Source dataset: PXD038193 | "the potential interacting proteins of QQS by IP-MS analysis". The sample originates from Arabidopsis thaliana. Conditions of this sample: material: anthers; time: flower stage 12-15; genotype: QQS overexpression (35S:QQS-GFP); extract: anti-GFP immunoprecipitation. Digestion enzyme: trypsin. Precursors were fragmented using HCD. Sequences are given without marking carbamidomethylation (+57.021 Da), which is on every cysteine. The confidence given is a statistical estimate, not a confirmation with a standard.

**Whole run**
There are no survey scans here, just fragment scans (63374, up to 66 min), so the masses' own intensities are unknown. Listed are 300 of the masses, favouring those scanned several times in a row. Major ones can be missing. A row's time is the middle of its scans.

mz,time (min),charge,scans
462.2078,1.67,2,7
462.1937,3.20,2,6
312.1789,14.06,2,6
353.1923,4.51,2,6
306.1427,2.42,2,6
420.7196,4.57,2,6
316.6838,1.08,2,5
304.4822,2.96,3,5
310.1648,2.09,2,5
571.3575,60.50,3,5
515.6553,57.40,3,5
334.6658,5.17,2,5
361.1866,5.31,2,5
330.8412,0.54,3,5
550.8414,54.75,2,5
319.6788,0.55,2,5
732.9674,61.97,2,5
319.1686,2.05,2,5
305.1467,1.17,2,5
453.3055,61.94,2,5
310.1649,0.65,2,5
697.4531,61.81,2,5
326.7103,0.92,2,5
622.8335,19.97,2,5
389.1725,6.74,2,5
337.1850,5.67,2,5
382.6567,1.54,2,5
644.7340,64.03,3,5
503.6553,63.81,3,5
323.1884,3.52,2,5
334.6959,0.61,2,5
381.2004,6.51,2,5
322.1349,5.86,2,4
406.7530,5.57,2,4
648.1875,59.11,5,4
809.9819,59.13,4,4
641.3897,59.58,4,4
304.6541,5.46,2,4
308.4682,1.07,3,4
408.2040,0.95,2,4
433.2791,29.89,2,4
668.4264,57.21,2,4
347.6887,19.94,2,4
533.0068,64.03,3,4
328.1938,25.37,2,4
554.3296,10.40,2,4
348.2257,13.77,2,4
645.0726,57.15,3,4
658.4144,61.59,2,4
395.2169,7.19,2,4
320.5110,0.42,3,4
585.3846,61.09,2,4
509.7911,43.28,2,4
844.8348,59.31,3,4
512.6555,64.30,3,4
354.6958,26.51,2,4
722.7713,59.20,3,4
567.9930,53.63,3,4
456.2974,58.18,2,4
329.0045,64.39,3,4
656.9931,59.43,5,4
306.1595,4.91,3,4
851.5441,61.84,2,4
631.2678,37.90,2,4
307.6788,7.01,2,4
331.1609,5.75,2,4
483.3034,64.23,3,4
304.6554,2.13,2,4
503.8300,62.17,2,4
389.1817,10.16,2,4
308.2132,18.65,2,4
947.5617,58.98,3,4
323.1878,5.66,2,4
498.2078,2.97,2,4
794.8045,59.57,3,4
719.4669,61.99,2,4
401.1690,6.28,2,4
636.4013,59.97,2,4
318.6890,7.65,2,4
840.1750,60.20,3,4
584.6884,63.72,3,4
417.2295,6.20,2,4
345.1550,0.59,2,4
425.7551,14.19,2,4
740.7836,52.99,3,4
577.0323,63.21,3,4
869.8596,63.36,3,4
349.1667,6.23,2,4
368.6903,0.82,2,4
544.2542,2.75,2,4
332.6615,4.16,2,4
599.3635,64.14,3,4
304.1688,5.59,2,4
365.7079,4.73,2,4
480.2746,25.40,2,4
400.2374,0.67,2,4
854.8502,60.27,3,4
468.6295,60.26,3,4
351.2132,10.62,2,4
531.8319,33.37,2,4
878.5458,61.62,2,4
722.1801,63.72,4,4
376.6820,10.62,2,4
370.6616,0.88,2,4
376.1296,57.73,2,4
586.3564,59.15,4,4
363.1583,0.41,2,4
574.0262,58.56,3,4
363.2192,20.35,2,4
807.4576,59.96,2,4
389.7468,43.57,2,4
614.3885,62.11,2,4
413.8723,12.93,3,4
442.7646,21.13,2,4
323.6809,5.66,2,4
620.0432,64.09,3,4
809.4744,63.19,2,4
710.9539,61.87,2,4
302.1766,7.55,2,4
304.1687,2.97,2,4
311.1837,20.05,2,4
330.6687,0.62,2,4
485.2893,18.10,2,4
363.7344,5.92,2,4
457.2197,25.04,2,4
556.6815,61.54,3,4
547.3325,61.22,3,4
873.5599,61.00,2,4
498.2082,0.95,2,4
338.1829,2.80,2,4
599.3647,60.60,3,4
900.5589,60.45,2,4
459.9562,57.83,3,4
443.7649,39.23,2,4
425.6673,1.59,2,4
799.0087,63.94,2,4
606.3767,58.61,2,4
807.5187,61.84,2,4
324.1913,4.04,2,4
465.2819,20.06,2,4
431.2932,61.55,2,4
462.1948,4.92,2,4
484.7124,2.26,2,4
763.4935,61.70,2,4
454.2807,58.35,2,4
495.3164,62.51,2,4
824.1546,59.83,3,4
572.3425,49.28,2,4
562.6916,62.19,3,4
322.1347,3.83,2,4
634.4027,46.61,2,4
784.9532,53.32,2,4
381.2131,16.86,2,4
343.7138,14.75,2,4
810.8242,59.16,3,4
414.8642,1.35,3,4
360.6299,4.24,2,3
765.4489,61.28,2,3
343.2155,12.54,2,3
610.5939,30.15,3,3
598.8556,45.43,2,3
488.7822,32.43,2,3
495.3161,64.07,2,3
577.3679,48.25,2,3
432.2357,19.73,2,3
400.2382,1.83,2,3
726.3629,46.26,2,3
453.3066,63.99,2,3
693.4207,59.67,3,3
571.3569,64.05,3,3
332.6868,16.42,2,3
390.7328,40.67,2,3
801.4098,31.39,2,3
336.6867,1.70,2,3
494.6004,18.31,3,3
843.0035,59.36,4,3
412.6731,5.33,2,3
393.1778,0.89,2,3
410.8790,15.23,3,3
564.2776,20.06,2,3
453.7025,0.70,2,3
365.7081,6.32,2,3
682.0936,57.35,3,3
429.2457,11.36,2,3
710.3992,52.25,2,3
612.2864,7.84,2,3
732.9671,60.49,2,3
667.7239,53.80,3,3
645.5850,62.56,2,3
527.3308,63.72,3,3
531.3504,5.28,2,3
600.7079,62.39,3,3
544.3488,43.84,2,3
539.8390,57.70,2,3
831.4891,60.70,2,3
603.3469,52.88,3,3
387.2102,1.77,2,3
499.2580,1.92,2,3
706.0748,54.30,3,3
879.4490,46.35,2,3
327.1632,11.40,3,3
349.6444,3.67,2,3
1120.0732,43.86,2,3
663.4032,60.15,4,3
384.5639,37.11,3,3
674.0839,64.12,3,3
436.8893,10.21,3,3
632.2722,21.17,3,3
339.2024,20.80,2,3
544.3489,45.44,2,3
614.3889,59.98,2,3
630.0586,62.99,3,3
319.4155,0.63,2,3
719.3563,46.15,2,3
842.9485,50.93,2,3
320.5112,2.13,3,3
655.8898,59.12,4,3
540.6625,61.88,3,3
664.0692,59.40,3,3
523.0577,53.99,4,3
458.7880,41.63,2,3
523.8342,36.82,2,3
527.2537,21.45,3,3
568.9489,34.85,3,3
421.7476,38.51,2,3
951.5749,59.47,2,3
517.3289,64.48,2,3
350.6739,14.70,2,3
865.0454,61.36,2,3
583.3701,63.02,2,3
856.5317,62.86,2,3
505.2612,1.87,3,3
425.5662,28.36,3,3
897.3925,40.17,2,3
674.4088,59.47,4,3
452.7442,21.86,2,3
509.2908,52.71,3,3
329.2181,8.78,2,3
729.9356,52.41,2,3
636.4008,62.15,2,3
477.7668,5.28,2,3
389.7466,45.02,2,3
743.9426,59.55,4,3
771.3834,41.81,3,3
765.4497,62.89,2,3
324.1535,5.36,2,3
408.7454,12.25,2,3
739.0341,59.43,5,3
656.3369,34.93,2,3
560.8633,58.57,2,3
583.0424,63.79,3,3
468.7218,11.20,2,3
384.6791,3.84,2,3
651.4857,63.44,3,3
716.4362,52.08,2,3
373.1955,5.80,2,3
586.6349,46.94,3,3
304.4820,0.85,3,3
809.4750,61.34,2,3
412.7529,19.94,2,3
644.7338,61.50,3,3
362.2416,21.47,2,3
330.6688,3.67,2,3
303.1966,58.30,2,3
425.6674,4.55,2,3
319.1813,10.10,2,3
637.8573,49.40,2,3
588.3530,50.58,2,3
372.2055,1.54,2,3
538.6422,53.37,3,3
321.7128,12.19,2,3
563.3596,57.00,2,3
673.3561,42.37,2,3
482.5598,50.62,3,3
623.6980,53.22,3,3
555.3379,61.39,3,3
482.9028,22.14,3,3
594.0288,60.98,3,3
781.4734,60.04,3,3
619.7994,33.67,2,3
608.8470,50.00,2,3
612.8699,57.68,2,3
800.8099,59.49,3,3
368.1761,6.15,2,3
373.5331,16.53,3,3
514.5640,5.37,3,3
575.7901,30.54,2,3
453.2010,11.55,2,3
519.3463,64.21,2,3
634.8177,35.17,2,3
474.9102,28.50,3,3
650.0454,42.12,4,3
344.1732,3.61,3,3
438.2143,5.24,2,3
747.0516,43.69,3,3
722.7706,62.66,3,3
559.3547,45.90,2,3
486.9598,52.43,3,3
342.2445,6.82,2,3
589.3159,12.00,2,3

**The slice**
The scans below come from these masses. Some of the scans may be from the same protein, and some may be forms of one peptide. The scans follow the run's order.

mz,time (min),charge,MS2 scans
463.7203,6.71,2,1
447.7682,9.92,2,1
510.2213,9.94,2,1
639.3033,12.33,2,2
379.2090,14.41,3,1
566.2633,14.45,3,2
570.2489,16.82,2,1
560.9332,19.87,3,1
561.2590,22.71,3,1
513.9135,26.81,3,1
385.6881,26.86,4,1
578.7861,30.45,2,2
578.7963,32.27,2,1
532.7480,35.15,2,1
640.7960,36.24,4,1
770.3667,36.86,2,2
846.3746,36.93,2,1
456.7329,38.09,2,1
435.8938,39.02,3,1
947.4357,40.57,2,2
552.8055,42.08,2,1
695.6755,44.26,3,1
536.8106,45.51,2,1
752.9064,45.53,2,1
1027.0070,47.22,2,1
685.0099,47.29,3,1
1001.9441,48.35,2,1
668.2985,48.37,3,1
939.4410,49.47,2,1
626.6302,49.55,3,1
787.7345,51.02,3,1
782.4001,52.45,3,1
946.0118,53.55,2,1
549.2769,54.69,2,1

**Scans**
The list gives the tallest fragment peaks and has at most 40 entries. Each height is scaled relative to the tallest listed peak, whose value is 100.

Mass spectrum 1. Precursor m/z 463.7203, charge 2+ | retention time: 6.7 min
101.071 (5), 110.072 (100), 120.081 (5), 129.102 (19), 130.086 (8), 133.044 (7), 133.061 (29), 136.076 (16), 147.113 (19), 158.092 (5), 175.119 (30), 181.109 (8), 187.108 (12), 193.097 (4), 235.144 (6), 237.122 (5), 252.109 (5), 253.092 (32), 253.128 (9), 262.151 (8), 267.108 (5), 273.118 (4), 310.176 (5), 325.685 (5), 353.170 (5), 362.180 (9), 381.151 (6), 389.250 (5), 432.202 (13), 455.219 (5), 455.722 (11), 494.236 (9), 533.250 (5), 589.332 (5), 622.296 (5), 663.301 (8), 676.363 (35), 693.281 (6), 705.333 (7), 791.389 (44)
Sequence: HNEIQTAN (99%)
Ions assigned:
101.071  imm(Q)
110.072  imm(H)
133.061  y1
252.109  b2
353.170  b6-H2O++
381.151  b3
494.236  b4
622.296  b5
705.333  b6-H2O

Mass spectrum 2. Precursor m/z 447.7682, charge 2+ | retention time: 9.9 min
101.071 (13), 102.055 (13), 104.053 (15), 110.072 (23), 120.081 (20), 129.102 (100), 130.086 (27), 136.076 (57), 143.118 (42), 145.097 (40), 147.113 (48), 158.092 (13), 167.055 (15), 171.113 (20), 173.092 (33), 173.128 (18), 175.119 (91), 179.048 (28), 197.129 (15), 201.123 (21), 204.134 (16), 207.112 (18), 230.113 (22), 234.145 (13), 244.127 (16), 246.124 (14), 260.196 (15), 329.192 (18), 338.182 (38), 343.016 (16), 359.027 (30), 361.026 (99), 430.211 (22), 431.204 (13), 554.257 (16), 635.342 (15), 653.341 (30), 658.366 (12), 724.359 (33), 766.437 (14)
Sequence: KILETYK (80%)
Ions assigned:
102.055  imm(E)
129.102  y1-H2O
130.086  y1-NH3
136.076  imm(Y)
147.113  y1
234.145  b4-NH3++
635.342  y5-H2O
653.341  y5
766.437  y6

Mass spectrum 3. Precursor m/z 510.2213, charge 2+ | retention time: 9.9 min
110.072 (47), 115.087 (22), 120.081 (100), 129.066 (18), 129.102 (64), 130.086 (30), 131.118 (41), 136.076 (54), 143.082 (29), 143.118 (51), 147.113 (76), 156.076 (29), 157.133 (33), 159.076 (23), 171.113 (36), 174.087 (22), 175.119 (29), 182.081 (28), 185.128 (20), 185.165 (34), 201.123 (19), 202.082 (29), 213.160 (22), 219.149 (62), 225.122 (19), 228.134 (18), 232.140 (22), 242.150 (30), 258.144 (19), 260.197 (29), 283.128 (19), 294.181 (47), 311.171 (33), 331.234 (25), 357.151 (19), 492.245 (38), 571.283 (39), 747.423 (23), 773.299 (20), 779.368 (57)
Sequence: VFNNGMSNH (45%)
Ions assigned:
110.072  imm(H)
120.081  imm(F)
156.076  y1
219.149  a2
357.151  y3
773.299  y7

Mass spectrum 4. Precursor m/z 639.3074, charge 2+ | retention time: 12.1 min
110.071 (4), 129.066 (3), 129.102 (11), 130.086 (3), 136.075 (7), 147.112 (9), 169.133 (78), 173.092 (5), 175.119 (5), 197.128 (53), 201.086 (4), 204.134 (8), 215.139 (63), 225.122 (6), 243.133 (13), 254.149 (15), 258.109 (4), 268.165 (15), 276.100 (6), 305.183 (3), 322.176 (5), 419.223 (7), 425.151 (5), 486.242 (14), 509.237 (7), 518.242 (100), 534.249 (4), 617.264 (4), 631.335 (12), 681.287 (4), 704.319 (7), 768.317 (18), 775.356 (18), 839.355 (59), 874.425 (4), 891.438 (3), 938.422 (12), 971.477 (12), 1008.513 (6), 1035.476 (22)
Sequence: EIPVASM[Oxidation]DNTGK (99%)
Ions assigned:
129.102  y1-H2O
130.086  y1-NH3
147.112  y1
169.133  internal PV-CO
197.128  internal PV
204.134  y2
215.139  a2
225.122  b2-H2O
243.133  b2
268.165  internal PVA
305.183  y3
322.176  b3-H2O
419.223  y4
486.242  y10-CH4SO++
509.237  y10-H2O++
518.242  y10++
534.249  y5
681.287  y6
704.319  y7-CH4SO
768.317  y7
775.356  y8-CH4SO
839.355  y8
874.425  y9-CH4SO
938.422  y9
971.477  y10-CH4SO
1035.476  y10

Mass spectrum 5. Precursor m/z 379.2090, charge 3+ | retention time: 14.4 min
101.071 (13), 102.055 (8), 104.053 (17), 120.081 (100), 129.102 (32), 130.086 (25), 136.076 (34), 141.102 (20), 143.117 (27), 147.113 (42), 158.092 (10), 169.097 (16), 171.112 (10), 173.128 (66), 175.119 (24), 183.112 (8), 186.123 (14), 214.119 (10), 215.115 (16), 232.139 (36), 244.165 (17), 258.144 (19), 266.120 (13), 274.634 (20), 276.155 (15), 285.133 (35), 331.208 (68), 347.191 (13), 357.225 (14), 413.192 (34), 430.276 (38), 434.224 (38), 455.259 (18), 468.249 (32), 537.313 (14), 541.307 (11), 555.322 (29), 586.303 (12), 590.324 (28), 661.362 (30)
Sequence: SIRPTFSAEK (99%)
Ions assigned:
102.055  imm(E)
120.081  imm(F)
129.102  y1-H2O
130.086  y1-NH3
147.113  y1
173.128  a2
183.112  b2-H2O
258.144  y2-H2O
276.155  y2
347.191  y3
357.225  b3
434.224  y4
468.249  y8++
537.313  b5-H2O
555.322  b5

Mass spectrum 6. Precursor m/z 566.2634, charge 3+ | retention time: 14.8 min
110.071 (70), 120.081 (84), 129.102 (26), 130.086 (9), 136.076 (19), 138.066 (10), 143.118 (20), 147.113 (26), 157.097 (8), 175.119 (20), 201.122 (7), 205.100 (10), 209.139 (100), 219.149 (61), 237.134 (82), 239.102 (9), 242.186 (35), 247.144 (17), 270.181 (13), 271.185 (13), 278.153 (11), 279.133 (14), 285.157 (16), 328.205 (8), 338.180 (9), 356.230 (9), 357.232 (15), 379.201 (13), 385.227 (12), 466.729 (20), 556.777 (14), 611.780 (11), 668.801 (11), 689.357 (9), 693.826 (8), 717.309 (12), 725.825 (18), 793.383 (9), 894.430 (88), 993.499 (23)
Sequence: VFNNGM[Oxidation]SNHSTITMK (90%)
Ions assigned:
110.071  imm(H)
120.081  imm(F)
129.102  y1-H2O
130.086  y1-NH3
147.113  y1
219.149  a2
247.144  b2
278.153  y2
379.201  y3
611.780  y11++
668.801  y12++
693.826  y13-CH4SO++
717.309  y13-NH3++
725.825  y13++
Probably mixed in: HVTFENVER, 2+, precursor 565.78. Ions: y1 175.119, b2 237.134, b3 338.180, y6 793.383, y7 894.430, y8 993.499

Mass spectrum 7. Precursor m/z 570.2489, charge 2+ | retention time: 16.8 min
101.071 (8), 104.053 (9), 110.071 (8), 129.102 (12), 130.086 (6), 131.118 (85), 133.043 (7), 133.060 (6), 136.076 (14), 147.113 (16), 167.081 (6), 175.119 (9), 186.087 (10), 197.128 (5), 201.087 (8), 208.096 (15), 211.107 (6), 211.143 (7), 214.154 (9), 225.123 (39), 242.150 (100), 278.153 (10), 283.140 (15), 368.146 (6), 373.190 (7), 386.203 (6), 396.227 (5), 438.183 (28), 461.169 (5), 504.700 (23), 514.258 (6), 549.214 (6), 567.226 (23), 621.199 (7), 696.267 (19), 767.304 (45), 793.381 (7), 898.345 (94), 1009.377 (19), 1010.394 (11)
Sequence: LQMAEECMK (99%)
Ions assigned:
101.071  imm(Q)
104.053  imm(M)
129.102  y1-H2O
130.086  y1-NH3
133.043  imm(C(cam))
147.113  y1
201.087  internal AE
214.154  a2
225.123  b2-NH3
242.150  b2
278.153  y2
373.190  b3
438.183  y3
461.169  internal MAEE
504.700  y8-H2O++
549.214  y4-H2O
567.226  y4
696.267  y5
767.304  y6
898.345  y7
1009.377  y8-NH3

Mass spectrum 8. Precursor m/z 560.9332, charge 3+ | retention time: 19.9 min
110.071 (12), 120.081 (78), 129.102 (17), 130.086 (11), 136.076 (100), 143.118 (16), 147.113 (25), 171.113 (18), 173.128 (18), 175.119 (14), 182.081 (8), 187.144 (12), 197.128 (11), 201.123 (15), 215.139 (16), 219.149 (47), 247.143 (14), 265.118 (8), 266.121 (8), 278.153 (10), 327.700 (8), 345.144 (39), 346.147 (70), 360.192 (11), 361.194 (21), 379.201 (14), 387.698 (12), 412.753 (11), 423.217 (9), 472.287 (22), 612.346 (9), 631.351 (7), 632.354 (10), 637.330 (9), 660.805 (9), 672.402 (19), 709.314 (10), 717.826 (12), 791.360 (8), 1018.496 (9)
Relative to scan 6, this peptide measures about 15.99 Da lighter. Shared peaks include scan 6's b2, y1, y2 and y3. Moved by the same mass, divided by the ion's charge: that scan's y12++ to 660.805, y13++ to 717.826.
Sequence: VFNNGMSNHSTITMK (99%)
Ions assigned:
110.071  imm(H)
120.081  imm(F)
129.102  y1-H2O
130.086  y1-NH3
147.113  y1
219.149  a2
247.143  b2
278.153  y2
379.201  y3
660.805  y12++
709.314  y13-NH3++
717.826  y13++
791.360  y14++
1018.496  y9

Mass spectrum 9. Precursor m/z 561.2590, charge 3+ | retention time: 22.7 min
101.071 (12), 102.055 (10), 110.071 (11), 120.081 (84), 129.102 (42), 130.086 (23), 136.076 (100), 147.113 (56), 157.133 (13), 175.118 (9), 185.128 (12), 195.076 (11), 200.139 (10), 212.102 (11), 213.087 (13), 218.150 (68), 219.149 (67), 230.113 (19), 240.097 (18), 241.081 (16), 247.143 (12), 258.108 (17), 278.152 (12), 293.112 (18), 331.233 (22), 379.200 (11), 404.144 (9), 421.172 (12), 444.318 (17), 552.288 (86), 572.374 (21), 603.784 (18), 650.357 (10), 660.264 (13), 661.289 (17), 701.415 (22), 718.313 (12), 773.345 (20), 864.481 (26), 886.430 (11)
Relative to scan 8, the neutral mass is about 0.98 Da heavier. The peaks in common include scan 8's b2, y1, y2 and y3. Shifted by that mass, divided by the ion's charge: scan 8's y13++ to 718.313.
Sequence: VFNN[Deamidated]GMSNHSTITMK (85%)
Ions assigned:
110.071  imm(H)
120.081  imm(F)
129.102  y1-H2O
130.086  y1-NH3
147.113  y1
219.149  a2
247.143  b2
278.152  y2
379.200  y3
603.784  y11++
718.313  y13++

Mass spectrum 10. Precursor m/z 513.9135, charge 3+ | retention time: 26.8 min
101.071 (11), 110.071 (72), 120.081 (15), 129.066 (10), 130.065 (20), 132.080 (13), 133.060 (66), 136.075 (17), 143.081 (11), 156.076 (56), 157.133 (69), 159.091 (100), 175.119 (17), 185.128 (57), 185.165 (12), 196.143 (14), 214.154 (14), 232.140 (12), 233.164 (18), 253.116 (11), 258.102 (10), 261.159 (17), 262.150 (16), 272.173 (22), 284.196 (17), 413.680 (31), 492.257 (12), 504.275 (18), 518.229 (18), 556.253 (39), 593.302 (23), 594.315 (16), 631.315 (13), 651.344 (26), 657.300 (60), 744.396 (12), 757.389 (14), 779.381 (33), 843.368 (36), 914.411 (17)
Sequence: DQHNSVAHFLESR (90%)
Ions assigned:
101.071  imm(Q)
110.071  imm(H)
120.081  imm(F)
175.119  y1
262.150  y2
504.275  y4
651.344  y5

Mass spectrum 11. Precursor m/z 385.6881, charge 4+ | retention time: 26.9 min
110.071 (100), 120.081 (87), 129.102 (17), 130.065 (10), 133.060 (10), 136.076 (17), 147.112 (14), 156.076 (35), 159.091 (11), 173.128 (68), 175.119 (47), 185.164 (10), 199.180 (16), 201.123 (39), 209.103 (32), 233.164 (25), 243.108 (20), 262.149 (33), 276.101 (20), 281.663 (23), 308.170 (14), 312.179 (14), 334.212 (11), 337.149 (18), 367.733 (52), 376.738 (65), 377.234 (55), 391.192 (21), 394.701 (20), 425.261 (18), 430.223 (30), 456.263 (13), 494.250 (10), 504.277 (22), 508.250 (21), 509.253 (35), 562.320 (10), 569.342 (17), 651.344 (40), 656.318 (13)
Same neutral mass as scan 10, in a different charge state and at about the same time. Shared peaks include that scan's y1, y2, y4 and y5.
Sequence: DQHNSVAHFLESR (99%)
Ions assigned:
110.071  imm(H)
120.081  imm(F)
175.119  y1
262.149  y2
308.170  internal VAH
391.192  y3
394.701  y6++
430.223  y7++
504.277  y4
651.344  y5

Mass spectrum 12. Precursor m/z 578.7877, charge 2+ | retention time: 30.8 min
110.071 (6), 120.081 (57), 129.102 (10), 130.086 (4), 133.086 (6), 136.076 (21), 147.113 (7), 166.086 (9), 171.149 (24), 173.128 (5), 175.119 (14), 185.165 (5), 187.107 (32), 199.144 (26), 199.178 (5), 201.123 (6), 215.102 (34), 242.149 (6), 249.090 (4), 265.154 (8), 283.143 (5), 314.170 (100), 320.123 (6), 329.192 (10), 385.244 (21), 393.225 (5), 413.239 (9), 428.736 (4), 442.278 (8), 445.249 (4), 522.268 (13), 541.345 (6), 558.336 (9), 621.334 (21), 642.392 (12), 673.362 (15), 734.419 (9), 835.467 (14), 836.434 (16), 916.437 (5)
Sequence: SSM[Oxidation]TLVEAFR (99%)
Ions assigned:
120.081  imm(F)
175.119  y1
393.225  y3
413.239  internal LVEA
522.268  y4
621.334  y5
734.419  y6
835.467  y7

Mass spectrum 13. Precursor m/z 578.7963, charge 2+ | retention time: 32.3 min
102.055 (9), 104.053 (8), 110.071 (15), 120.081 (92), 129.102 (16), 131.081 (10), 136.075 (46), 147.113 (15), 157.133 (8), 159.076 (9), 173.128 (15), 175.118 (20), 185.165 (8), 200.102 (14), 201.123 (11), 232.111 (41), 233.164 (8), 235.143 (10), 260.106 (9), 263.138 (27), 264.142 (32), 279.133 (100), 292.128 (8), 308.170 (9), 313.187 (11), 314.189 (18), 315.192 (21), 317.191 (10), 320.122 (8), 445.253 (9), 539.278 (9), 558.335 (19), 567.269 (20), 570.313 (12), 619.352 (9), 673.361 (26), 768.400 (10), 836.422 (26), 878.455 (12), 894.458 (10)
Sequence: CVAVHPTLPY (30%)
Ions assigned:
110.071  imm(H)
136.075  imm(Y)
232.111  a2
260.106  b2
279.133  y2
308.170  internal AVH
539.278  a5
567.269  b5
878.455  b8

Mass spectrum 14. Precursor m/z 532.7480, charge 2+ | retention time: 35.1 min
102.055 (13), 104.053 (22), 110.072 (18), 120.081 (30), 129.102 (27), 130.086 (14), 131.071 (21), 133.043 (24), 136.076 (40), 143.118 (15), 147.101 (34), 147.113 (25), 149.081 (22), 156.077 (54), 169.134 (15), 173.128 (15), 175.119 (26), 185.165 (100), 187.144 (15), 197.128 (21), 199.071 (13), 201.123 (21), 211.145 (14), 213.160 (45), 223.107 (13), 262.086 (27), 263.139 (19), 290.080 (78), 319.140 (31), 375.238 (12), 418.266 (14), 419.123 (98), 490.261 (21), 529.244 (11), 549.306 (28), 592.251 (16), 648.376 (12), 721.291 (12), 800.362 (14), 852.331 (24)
Sequence: VLMESWYH (99%)
Ions assigned:
102.055  imm(E)
104.053  imm(M)
110.072  imm(H)
136.076  imm(Y)
156.077  y1
185.165  a2
213.160  b2
319.140  y2
592.251  y4
721.291  y5
852.331  y6

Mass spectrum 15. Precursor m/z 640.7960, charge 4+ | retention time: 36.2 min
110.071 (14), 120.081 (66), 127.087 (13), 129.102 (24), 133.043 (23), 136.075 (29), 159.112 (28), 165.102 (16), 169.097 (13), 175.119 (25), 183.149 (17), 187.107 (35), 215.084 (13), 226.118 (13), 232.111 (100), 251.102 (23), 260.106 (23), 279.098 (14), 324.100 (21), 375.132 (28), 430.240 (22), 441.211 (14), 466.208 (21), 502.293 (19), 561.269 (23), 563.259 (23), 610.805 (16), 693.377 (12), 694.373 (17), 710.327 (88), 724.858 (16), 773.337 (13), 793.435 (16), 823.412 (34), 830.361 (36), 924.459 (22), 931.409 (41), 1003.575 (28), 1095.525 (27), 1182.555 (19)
Sequence: CVDYFTGGDKPYLITGSDDHTAK (60%)
Ions assigned:
110.071  imm(H)
120.081  imm(F)
129.102  y1-H2O
133.043  a1
136.075  imm(Y)
232.111  a2
260.106  b2
375.132  b3
466.208  y9++
773.337  y7
830.361  y8
931.409  y9

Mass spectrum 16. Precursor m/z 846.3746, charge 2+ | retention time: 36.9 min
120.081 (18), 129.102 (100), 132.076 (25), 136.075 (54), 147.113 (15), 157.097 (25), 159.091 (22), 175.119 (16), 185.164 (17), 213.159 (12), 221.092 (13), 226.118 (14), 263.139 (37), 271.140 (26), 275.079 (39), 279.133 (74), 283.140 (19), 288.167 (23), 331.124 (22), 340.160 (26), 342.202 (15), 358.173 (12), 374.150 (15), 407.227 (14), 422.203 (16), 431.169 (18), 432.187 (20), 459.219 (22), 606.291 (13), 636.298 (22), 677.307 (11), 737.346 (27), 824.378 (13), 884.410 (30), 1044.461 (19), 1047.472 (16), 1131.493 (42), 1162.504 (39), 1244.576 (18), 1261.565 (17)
Sequence: GVNCVDYFTGGDKPY (99%)
Ions assigned:
120.081  imm(F)
129.102  a2
136.075  imm(Y)
157.097  b2
271.140  b3
275.079  internal NC
279.133  y2
331.124  internal TGGD
358.173  internal GGDK
374.150  internal VNC
407.227  y3
431.169  b4
636.298  y6
737.346  y7
884.410  y8
1047.472  y9
1162.504  y10
1261.565  y11

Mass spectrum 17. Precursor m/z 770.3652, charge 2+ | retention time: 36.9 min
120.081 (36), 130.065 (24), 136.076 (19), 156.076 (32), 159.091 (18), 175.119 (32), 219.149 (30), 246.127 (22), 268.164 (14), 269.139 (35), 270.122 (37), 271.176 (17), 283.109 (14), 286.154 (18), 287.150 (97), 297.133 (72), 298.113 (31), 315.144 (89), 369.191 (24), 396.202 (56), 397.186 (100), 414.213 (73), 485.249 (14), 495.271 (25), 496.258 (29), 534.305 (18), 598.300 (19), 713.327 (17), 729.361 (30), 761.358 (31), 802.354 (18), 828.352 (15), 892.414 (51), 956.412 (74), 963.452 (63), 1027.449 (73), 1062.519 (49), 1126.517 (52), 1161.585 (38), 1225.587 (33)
Sequence: QWVVAGADDM[Oxidation]YIR (99%)
Ions assigned:
136.076  imm(Y)
159.091  imm(W)
175.119  y1
271.176  y2-NH3
286.154  internal WV
287.150  a2
297.133  b2-H2O
315.144  b2
396.202  b3-H2O
397.186  b3-NH3
414.213  b3
495.271  b4-H2O
496.258  b4-NH3
534.305  y4-CH4SO
598.300  y4
713.327  y5
761.358  prec-H2O++
828.352  y6
892.414  y8-CH4SO
956.412  y8
963.452  y9-CH4SO
1027.449  y9
1062.519  y10-CH4SO
1126.517  y10
1161.585  y11-CH4SO
1225.587  y11

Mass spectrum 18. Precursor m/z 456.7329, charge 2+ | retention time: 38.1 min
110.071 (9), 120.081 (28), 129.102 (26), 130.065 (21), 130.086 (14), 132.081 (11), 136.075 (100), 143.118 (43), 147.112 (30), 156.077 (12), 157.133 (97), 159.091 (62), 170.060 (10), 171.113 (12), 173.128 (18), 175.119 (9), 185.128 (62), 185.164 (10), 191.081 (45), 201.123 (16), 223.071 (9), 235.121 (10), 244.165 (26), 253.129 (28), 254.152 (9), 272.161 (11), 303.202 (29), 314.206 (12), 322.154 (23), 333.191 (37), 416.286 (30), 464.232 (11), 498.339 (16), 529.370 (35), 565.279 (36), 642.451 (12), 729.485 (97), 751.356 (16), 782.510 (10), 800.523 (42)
Sequence: GINFDLPH (25%)
Ions assigned:
110.071  imm(H)
120.081  imm(F)
143.118  a2
156.077  y1
171.113  b2
235.121  y2-H2O
253.129  y2

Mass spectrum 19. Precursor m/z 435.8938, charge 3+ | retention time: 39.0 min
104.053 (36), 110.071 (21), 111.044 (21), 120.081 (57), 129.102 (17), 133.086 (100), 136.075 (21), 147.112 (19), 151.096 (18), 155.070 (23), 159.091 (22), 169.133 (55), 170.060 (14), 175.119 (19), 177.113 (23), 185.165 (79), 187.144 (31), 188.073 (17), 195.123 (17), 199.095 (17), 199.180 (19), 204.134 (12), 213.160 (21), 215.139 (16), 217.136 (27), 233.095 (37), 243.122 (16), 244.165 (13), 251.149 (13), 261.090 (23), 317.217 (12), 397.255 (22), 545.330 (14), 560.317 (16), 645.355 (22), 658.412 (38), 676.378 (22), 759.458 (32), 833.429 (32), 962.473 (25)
Compared with scan 14, this peptide measures about 241.18 Da heavier. Shared peaks include scan 14's b2. Shifted by that mass: scan 14's y1 to 397.255 (y3 here), y2 to 560.317 (y4 here), y4 to 833.429 (y6 here), y5 to 962.473 (y7 here).
Sequence: VLMESWYHLK (99%)
Ions assigned:
104.053  imm(M)
110.071  imm(H)
129.102  y1-H2O
136.075  imm(Y)
147.112  y1
159.091  imm(W)
185.165  a2
213.160  b2
397.255  y3
560.317  y4
833.429  y6
962.473  y7

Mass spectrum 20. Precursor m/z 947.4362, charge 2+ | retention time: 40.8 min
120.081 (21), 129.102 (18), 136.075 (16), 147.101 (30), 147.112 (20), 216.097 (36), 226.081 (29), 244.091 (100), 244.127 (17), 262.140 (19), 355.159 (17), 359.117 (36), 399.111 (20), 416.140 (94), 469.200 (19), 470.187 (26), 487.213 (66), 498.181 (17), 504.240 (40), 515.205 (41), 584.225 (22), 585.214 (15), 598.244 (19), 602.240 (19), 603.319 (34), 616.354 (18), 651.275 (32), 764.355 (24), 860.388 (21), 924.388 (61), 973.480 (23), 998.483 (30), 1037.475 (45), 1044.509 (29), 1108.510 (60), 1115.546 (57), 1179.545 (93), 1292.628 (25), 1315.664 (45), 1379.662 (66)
Sequence: NEDGVSIAALCLM[Oxidation]NQDK (99%)
Ions assigned:
129.102  y1-H2O
147.112  y1
216.097  a2
226.081  b2-H2O
244.091  b2
244.127  y2-H2O
262.140  y2
359.117  b3
399.111  b4-NH3
416.140  b4
487.213  y4-NH3
498.181  b5-NH3
504.240  y4
515.205  b5
584.225  b6-H2O
585.214  b6-NH3
602.240  b6
651.275  y5
764.355  y6
860.388  y7-CH4SO
924.388  y7
973.480  y8-CH4SO
1037.475  y8
1044.509  y9-CH4SO
1108.510  y9
1115.546  y10-CH4SO
1179.545  y10
1292.628  y11
1315.664  y12-CH4SO
1379.662  y12

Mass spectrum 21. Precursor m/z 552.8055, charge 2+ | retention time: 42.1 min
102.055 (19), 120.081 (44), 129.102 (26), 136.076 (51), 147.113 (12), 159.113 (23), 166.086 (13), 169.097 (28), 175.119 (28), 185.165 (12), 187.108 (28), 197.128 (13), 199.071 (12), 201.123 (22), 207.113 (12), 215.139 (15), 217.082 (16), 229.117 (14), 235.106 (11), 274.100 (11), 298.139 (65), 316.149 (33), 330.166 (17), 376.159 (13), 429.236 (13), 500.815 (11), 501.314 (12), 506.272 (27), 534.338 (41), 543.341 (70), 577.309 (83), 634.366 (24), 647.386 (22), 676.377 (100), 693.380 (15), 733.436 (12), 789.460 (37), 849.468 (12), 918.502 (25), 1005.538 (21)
Sequence: VSEIVALW[Dioxidation]R (90%)
Ions assigned:
102.055  imm(E)
159.113  a2
169.097  b2-H2O
175.119  y1
187.108  b2
199.071  internal SE-H2O
217.082  internal SE
298.139  b3-H2O
316.149  b3
330.166  internal SEI
376.159  y2-NH3
429.236  b4
506.272  y3
577.309  y4
676.377  y5
789.460  y6
918.502  y7
1005.538  y8

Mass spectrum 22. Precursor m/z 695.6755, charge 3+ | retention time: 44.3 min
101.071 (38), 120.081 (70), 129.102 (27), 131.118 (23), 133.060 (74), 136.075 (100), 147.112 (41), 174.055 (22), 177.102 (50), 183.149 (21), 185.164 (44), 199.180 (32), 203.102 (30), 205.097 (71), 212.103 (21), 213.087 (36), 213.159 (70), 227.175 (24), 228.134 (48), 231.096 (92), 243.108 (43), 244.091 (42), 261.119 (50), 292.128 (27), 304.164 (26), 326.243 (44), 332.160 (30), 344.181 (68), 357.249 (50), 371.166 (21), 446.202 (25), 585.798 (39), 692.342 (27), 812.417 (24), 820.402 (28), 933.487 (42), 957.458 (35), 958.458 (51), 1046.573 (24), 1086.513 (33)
Sequence: IW[Dioxidation]NLGSPDPNFTLDAHQK (40%)
Ions assigned:
101.071  imm(Q)
120.081  imm(F)
129.102  y1-H2O
147.112  y1
304.164  a2
332.160  b2
446.202  b3
585.798  y10++
812.417  y7
820.402  y15++

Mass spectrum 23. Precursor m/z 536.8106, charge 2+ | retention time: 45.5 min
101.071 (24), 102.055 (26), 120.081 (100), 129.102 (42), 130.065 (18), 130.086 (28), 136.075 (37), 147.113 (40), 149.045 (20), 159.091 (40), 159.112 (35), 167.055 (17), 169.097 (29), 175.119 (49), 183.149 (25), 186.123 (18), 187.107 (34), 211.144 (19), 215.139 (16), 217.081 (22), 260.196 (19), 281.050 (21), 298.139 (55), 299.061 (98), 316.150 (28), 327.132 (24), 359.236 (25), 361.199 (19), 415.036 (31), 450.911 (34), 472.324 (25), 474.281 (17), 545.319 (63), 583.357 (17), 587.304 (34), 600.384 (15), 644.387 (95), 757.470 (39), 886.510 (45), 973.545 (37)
Relative to scan 21, the neutral mass is about 31.99 Da lighter. Recurring here: scan 21's b2, b3 and y1. Moved by the same mass: scan 21's y3 to 474.281, y4 to 545.319, y5 to 644.387, y6 to 757.470, y7 to 886.510.
Sequence: VSEIVALWR (99%)
Ions assigned:
102.055  imm(E)
159.091  imm(W)
159.112  a2
169.097  b2-H2O
175.119  y1
187.107  b2
217.081  internal SE
298.139  b3-H2O
316.150  b3
361.199  y2
474.281  y3
545.319  y4
644.387  y5
757.470  y6
886.510  y7
973.545  y8

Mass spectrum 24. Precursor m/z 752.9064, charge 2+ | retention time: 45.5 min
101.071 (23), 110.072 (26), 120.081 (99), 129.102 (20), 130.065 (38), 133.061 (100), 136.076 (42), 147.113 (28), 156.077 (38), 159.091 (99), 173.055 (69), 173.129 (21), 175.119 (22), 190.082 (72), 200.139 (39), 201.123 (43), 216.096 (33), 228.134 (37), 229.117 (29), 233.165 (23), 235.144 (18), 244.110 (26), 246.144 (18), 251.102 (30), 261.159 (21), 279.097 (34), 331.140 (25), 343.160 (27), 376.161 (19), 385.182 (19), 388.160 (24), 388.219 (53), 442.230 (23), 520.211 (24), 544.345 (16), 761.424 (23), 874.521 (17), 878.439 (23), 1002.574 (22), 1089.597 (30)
Sequence: ISSQSGAICLDILK (90%)
Ions assigned:
101.071  imm(Q)
129.102  y1-H2O
147.113  y1
173.129  a2
201.123  b2
761.424  y6
1002.574  y9
1089.597  y10

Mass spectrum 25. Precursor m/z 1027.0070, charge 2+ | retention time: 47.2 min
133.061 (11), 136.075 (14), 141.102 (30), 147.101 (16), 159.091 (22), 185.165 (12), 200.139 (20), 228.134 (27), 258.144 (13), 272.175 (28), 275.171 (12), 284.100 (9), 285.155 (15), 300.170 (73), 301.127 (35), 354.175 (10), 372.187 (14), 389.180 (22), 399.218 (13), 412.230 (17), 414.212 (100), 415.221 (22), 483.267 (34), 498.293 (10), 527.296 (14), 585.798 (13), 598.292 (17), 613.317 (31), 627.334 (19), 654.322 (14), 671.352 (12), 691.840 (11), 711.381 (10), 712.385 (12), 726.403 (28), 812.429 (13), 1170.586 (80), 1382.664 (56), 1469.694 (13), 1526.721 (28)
Sequence: IWNLGSPDPNFTLDAHQK (99%)
Ions assigned:
159.091  imm(W)
200.139  internal NL-CO
228.134  internal NL
258.144  y2-NH3
272.175  a2
275.171  y2
285.155  internal NLG
300.170  b2
301.127  internal WN
372.187  internal NLGS
412.230  y3
414.212  b3
483.267  y4
527.296  b4
585.798  y10++
598.292  y5
654.322  b6-NH3
671.352  b6
691.840  y12++
711.381  y6
812.429  y7
1170.586  y10
1382.664  y12
1469.694  y13
1526.721  y14

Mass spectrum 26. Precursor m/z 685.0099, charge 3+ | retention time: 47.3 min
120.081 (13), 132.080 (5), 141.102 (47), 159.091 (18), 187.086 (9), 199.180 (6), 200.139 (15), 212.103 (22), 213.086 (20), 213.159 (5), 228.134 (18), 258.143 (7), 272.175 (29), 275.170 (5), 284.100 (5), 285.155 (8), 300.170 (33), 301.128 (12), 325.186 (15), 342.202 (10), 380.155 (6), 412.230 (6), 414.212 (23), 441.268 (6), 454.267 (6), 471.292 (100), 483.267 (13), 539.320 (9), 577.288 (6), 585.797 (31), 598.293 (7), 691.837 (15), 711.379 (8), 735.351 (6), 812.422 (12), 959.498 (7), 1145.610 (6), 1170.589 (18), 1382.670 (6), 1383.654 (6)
The same neutral mass as scan 25, in a different charge state and at about the same time. Recurring here: that scan's y4, y5, y6, y7, y10, y10++, y12 and y12++.
Sequence: IWNLGSPDPNFTLDAHQK (99%)
Ions assigned:
120.081  imm(F)
159.091  imm(W)
200.139  internal NL-CO
212.103  internal PN
213.086  internal PD
228.134  internal NL
258.143  y2-NH3
272.175  a2
275.170  y2
285.155  internal NLG
300.170  b2
301.128  internal WN
412.230  y3
414.212  b3
483.267  y4
577.288  y10-NH3++
585.797  y10++
598.293  y5
691.837  y12++
711.379  y6
735.351  y13++
812.422  y7
959.498  y8
1170.589  y10
1382.670  y12

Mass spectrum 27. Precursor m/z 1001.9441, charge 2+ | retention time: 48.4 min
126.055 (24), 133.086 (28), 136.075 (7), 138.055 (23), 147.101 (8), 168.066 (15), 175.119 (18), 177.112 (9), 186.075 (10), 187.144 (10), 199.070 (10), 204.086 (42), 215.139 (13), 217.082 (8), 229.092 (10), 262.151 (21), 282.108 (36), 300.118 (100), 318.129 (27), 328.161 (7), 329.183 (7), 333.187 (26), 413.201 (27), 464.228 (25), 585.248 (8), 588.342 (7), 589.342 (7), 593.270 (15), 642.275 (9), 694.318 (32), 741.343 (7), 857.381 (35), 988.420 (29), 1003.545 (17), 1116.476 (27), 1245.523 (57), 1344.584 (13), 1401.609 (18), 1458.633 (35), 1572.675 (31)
Sequence: DTTLNGGVEQMYTEMASR (99%)
Ions assigned:
136.075  imm(Y)
175.119  y1
187.144  internal TL-CO
199.070  b2-H2O
215.139  internal TL
217.082  b2
229.092  internal NGG
262.151  y2
300.118  b3-H2O
318.129  b3
328.161  internal NGGV
329.183  internal TLN
333.187  y3
413.201  b4-H2O
464.228  y4
585.248  b6-NH3
593.270  y5
642.275  b7-NH3
694.318  y6
741.343  b8-NH3
857.381  y7
988.420  y8
1116.476  y9
1245.523  y10
1344.584  y11
1401.609  y12
1458.633  y13
1572.675  y14

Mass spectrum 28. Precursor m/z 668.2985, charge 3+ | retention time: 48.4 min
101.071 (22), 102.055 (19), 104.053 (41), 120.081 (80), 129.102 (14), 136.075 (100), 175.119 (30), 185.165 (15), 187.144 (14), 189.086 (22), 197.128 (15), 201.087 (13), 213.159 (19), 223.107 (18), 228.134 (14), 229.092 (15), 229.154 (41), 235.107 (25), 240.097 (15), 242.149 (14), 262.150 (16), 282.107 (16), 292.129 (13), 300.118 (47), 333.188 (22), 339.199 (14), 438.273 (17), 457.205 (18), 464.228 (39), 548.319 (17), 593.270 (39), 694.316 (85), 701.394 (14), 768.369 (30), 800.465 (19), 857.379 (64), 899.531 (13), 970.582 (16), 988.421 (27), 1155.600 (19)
Same neutral mass as scan 27, in a different charge state and at about the same time. Recurring here: that scan's y1, y2, y3, y4, y5, y6, y7 and y8.
Sequence: DTTLNGGVEQMYTEMASR (90%)
Ions assigned:
101.071  imm(Q)
102.055  imm(E)
104.053  imm(M)
136.075  imm(Y)
175.119  y1
189.086  a2
228.134  internal LN
229.092  internal NGG
262.150  y2
300.118  b3-H2O
333.188  y3
464.228  y4
593.270  y5
694.316  y6
857.379  y7
988.421  y8
Probably mixed in: VPGLAVVLVGEQR, 2+, precursor 668.90. Ions: b2 197.128, b5 438.273, y6 701.394, y7 800.465, y8 899.531

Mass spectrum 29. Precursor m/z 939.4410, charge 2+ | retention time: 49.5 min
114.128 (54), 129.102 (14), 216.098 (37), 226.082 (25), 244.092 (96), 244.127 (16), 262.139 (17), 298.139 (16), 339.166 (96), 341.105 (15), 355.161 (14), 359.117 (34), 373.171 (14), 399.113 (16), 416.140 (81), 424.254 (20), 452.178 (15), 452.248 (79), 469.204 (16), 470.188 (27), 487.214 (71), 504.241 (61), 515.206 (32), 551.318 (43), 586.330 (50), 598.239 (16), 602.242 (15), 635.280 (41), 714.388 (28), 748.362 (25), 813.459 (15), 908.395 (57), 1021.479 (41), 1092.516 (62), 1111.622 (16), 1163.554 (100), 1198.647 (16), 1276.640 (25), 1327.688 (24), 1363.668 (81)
Against scan 20, this peptide measures about 15.99 Da lighter. Shared peaks include that scan's b2, b3, b4, b5, b6, y2 and y4. Shifted by that mass: scan 20's y5 to 635.280, y6 to 748.362, y7 to 908.395, y8 to 1021.479, y9 to 1092.516.
Sequence: NEDGVSIAALCLMNQDK (99%)
Ions assigned:
129.102  y1-H2O
216.098  a2
226.082  b2-H2O
244.092  b2
244.127  y2-H2O
262.139  y2
341.105  b3-H2O
359.117  b3
373.171  y3-NH3
399.113  b4-NH3
416.140  b4
487.214  y4-NH3
504.241  y4
515.206  b5
602.242  b6
635.280  y5
748.362  y6
908.395  y7
1021.479  y8
1092.516  y9
1163.554  y10
1276.640  y11
1363.668  y12

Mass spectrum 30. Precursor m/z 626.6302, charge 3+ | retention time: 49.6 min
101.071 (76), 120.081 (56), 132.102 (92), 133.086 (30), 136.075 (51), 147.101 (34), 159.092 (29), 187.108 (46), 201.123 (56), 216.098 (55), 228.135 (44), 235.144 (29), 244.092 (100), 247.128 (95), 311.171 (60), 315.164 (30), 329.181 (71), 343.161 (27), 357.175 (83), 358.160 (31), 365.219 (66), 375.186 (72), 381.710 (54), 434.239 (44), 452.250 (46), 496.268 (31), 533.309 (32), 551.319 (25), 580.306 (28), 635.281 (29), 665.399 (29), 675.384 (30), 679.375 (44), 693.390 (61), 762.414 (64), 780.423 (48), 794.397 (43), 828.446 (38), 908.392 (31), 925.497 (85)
The same neutral mass as scan 29, at another charge and at about the same time. Recurring here: scan 29's b2, y5 and y7.
Sequence: NEDGVSIAALCLMNQDK (60%)
Ions assigned:
101.071  imm(Q)
216.098  a2
244.092  b2
635.281  y5
908.392  y7
Probably mixed in: QSLPPGLSVQDL, 2+, precursor 627.34. Ions: y1 132.102, y2 247.128, b3 329.181, y3 375.186, b6 580.306, b7 693.390, b8 780.423, y8 828.446, y9 925.497

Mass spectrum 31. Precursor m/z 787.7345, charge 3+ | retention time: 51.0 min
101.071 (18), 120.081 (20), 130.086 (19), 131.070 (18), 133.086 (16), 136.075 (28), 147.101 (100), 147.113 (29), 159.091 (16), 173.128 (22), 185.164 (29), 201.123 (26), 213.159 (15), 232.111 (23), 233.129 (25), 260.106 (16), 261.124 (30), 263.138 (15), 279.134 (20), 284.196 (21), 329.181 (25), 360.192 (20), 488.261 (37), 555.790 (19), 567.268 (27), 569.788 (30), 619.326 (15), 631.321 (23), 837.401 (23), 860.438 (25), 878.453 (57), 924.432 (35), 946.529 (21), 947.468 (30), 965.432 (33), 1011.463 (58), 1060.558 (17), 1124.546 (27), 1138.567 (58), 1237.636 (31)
Sequence: CVAVHPTLPYVLSSSDDM[Oxidation]LIK (99%)
Ions assigned:
130.086  y1-NH3
136.075  imm(Y)
147.113  y1
173.128  internal LS-CO
185.164  internal VL-CO
201.123  internal LS
213.159  internal VL
232.111  a2
233.129  internal PY-CO
260.106  b2
261.124  internal PY
263.138  internal YV
360.192  internal PYV
488.261  b9++
567.268  b5
569.788  b10++
619.326  b11++
837.401  y7
860.438  b8-H2O
878.453  b8
924.432  y8
947.468  y9-CH4SO
1011.463  y9
1124.546  y10
1138.567  b10
1237.636  b11

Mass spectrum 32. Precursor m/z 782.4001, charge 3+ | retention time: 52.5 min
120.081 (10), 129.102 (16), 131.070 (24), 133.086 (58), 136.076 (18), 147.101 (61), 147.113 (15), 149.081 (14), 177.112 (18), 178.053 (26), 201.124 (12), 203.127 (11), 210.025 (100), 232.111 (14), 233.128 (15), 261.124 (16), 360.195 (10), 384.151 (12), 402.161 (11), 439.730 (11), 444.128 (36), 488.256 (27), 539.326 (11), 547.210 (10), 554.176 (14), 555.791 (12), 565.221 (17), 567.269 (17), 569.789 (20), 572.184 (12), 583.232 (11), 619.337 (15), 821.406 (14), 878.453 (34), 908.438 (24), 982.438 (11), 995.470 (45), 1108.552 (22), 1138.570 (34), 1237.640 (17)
Relative to scan 31, the neutral mass is about 16.00 Da lighter. The peaks in common include that scan's b5, b8, b9++, b10, b10++, b11 and y1. Moved by the same mass: that scan's y7 to 821.406, y8 to 908.438, y9 to 995.470, y10 to 1108.552.
Sequence: CVAVHPTLPYVLSSSDDMLIK (99%)
Ions assigned:
129.102  y1-H2O
136.076  imm(Y)
147.113  y1
232.111  a2
439.730  b8++
488.256  b9++
567.269  b5
569.789  b10++
821.406  y7
878.453  b8
908.438  y8
995.470  y9
1108.552  y10
1138.570  b10
1237.640  b11

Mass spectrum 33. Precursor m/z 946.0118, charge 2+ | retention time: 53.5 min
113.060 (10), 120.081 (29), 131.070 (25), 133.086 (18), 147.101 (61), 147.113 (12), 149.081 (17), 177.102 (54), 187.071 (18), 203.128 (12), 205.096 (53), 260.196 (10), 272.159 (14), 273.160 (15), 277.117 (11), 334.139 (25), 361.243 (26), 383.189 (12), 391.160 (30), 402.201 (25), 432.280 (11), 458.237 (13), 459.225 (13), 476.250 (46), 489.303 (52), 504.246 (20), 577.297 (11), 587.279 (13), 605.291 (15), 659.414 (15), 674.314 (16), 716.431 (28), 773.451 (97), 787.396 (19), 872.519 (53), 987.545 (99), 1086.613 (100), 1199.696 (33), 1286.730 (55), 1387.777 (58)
Sequence: GFEGLTSLVDVGGGIGATLK (99%)
Ions assigned:
120.081  imm(F)
147.113  y1
177.102  a2
187.071  internal EG
205.096  b2
260.196  y2
272.159  internal GLT
277.117  internal FE
334.139  b3
361.243  y3
391.160  b4
432.280  y4
476.250  a5
489.303  y5
504.246  b5
577.297  a6
587.279  b6-H2O
605.291  b6
674.314  b7-H2O
716.431  y8
773.451  y9
787.396  b8-H2O
872.519  y10
987.545  y11
1086.613  y12
1199.696  y13
1286.730  y14
1387.777  y15

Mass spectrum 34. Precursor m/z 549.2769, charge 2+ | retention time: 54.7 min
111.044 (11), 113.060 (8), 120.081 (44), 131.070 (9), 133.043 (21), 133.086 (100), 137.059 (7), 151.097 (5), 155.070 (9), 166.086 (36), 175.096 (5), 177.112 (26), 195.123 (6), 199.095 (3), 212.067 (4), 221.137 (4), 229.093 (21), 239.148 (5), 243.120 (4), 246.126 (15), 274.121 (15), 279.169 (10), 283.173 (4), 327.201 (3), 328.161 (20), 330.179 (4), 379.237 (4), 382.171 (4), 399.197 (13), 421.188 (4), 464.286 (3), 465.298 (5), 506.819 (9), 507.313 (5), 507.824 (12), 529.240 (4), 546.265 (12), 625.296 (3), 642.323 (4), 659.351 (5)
Sequence: NNVAFLCLF (99%)
Ions assigned:
120.081  imm(F)
133.043  imm(C(cam))
166.086  y1
212.067  b2-NH3
229.093  b2
279.169  y2
328.161  b3
382.171  b4-NH3
399.197  b4
421.188  y3-H2O
529.240  b5-NH3
546.265  b5
642.323  b6-NH3
659.351  b6

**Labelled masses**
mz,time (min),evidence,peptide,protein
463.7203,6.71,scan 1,HNEIQTAN,At1g52360 (or a close relative)
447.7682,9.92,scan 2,KILETYK (uncertain),"OMT1, if the peptide is right"
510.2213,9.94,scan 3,VFNNGMSNH (only a guess),"OMT1, if the peptide is right"
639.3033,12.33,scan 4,EIPVASM[Oxidation]DNTGK,At1g52360
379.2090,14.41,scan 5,SIRPTFSAEK,At1g52360 (or a close relative)
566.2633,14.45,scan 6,VFNNGM[Oxidation]SNHSTITMK,OMT1
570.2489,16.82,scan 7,LQMAEECMK,At1g52360
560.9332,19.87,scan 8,VFNNGMSNHSTITMK,OMT1
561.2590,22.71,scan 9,VFNN[Deamidated]GMSNHSTITMK,OMT1
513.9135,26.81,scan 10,DQHNSVAHFLESR,At1g52360
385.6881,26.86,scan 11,DQHNSVAHFLESR,At1g52360
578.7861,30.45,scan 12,SSM[Oxidation]TLVEAFR,At1g52360
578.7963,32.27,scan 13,CVAVHPTLPY (only a guess),"At1g52360 (or a close relative), if the peptide is right"
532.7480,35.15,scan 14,VLMESWYH,OMT1
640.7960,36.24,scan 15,CVDYFTGGDKPYLITGSDDHTAK (uncertain),"At1g52360 (or a close relative), if the peptide is right"
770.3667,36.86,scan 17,QWVVAGADDM[Oxidation]YIR,At1g52360 (or a close relative)
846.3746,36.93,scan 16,GVNCVDYFTGGDKPY,At1g52360 (or a close relative)
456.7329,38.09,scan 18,GINFDLPH (only a guess),"OMT1, if the peptide is right"
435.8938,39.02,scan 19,VLMESWYHLK,OMT1
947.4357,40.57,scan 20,NEDGVSIAALCLM[Oxidation]NQDK,OMT1
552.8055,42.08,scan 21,VSEIVALW[Dioxidation]R,At1g52360 (or a close relative)
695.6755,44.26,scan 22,IW[Dioxidation]NLGSPDPNFTLDAHQK (only a guess),"At1g52360 (or a close relative), if the peptide is right"
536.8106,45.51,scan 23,VSEIVALWR,At1g52360 (or a close relative)
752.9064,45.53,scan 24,ISSQSGAICLDILK,UBC27
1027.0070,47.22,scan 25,IWNLGSPDPNFTLDAHQK,At1g52360 (or a close relative)
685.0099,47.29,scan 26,IWNLGSPDPNFTLDAHQK,At1g52360 (or a close relative)
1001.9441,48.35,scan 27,DTTLNGGVEQMYTEMASR,RPL18AC
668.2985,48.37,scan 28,DTTLNGGVEQMYTEMASR,RPL18AC
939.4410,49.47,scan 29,NEDGVSIAALCLMNQDK,OMT1
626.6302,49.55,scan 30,NEDGVSIAALCLMNQDK (uncertain),"OMT1, if the peptide is right"
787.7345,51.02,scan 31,CVAVHPTLPYVLSSSDDM[Oxidation]LIK,At1g52360 (or a close relative)
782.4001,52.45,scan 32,CVAVHPTLPYVLSSSDDMLIK,At1g52360 (or a close relative)
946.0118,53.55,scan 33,GFEGLTSLVDVGGGIGATLK,OMT1
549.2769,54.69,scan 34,NNVAFLCLF,At1g52360 (or a close relative)

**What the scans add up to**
- Scans 1, 4, 5, 7, 10, 11, 12, 16, 17, 21, 23, 25, 26, 31, 32 and 34: 12 peptides of Coatomer subunit beta'-2 (At1g52360, Q9C827). These scans cover residues 70-82, 104-124, 169-201, 302-313, 319-326, 424-433, 617-629, 684-692, 726-734, 767-775 and 832-841 of its 926 residues. 8 of the peptides could also come from a close relative. Scans 13, 15 and 22 may belong here too.
- Scans 6, 8, 9, 14, 19, 20, 29 and 33: 5 peptides of Flavone 3'-O-methyltransferase 1 (OMT1, Q9FK25). These scans cover residues 116-142, 173-187 and 195-214 of its 363 residues. Scans 2, 3, 18 and 30 may belong here too.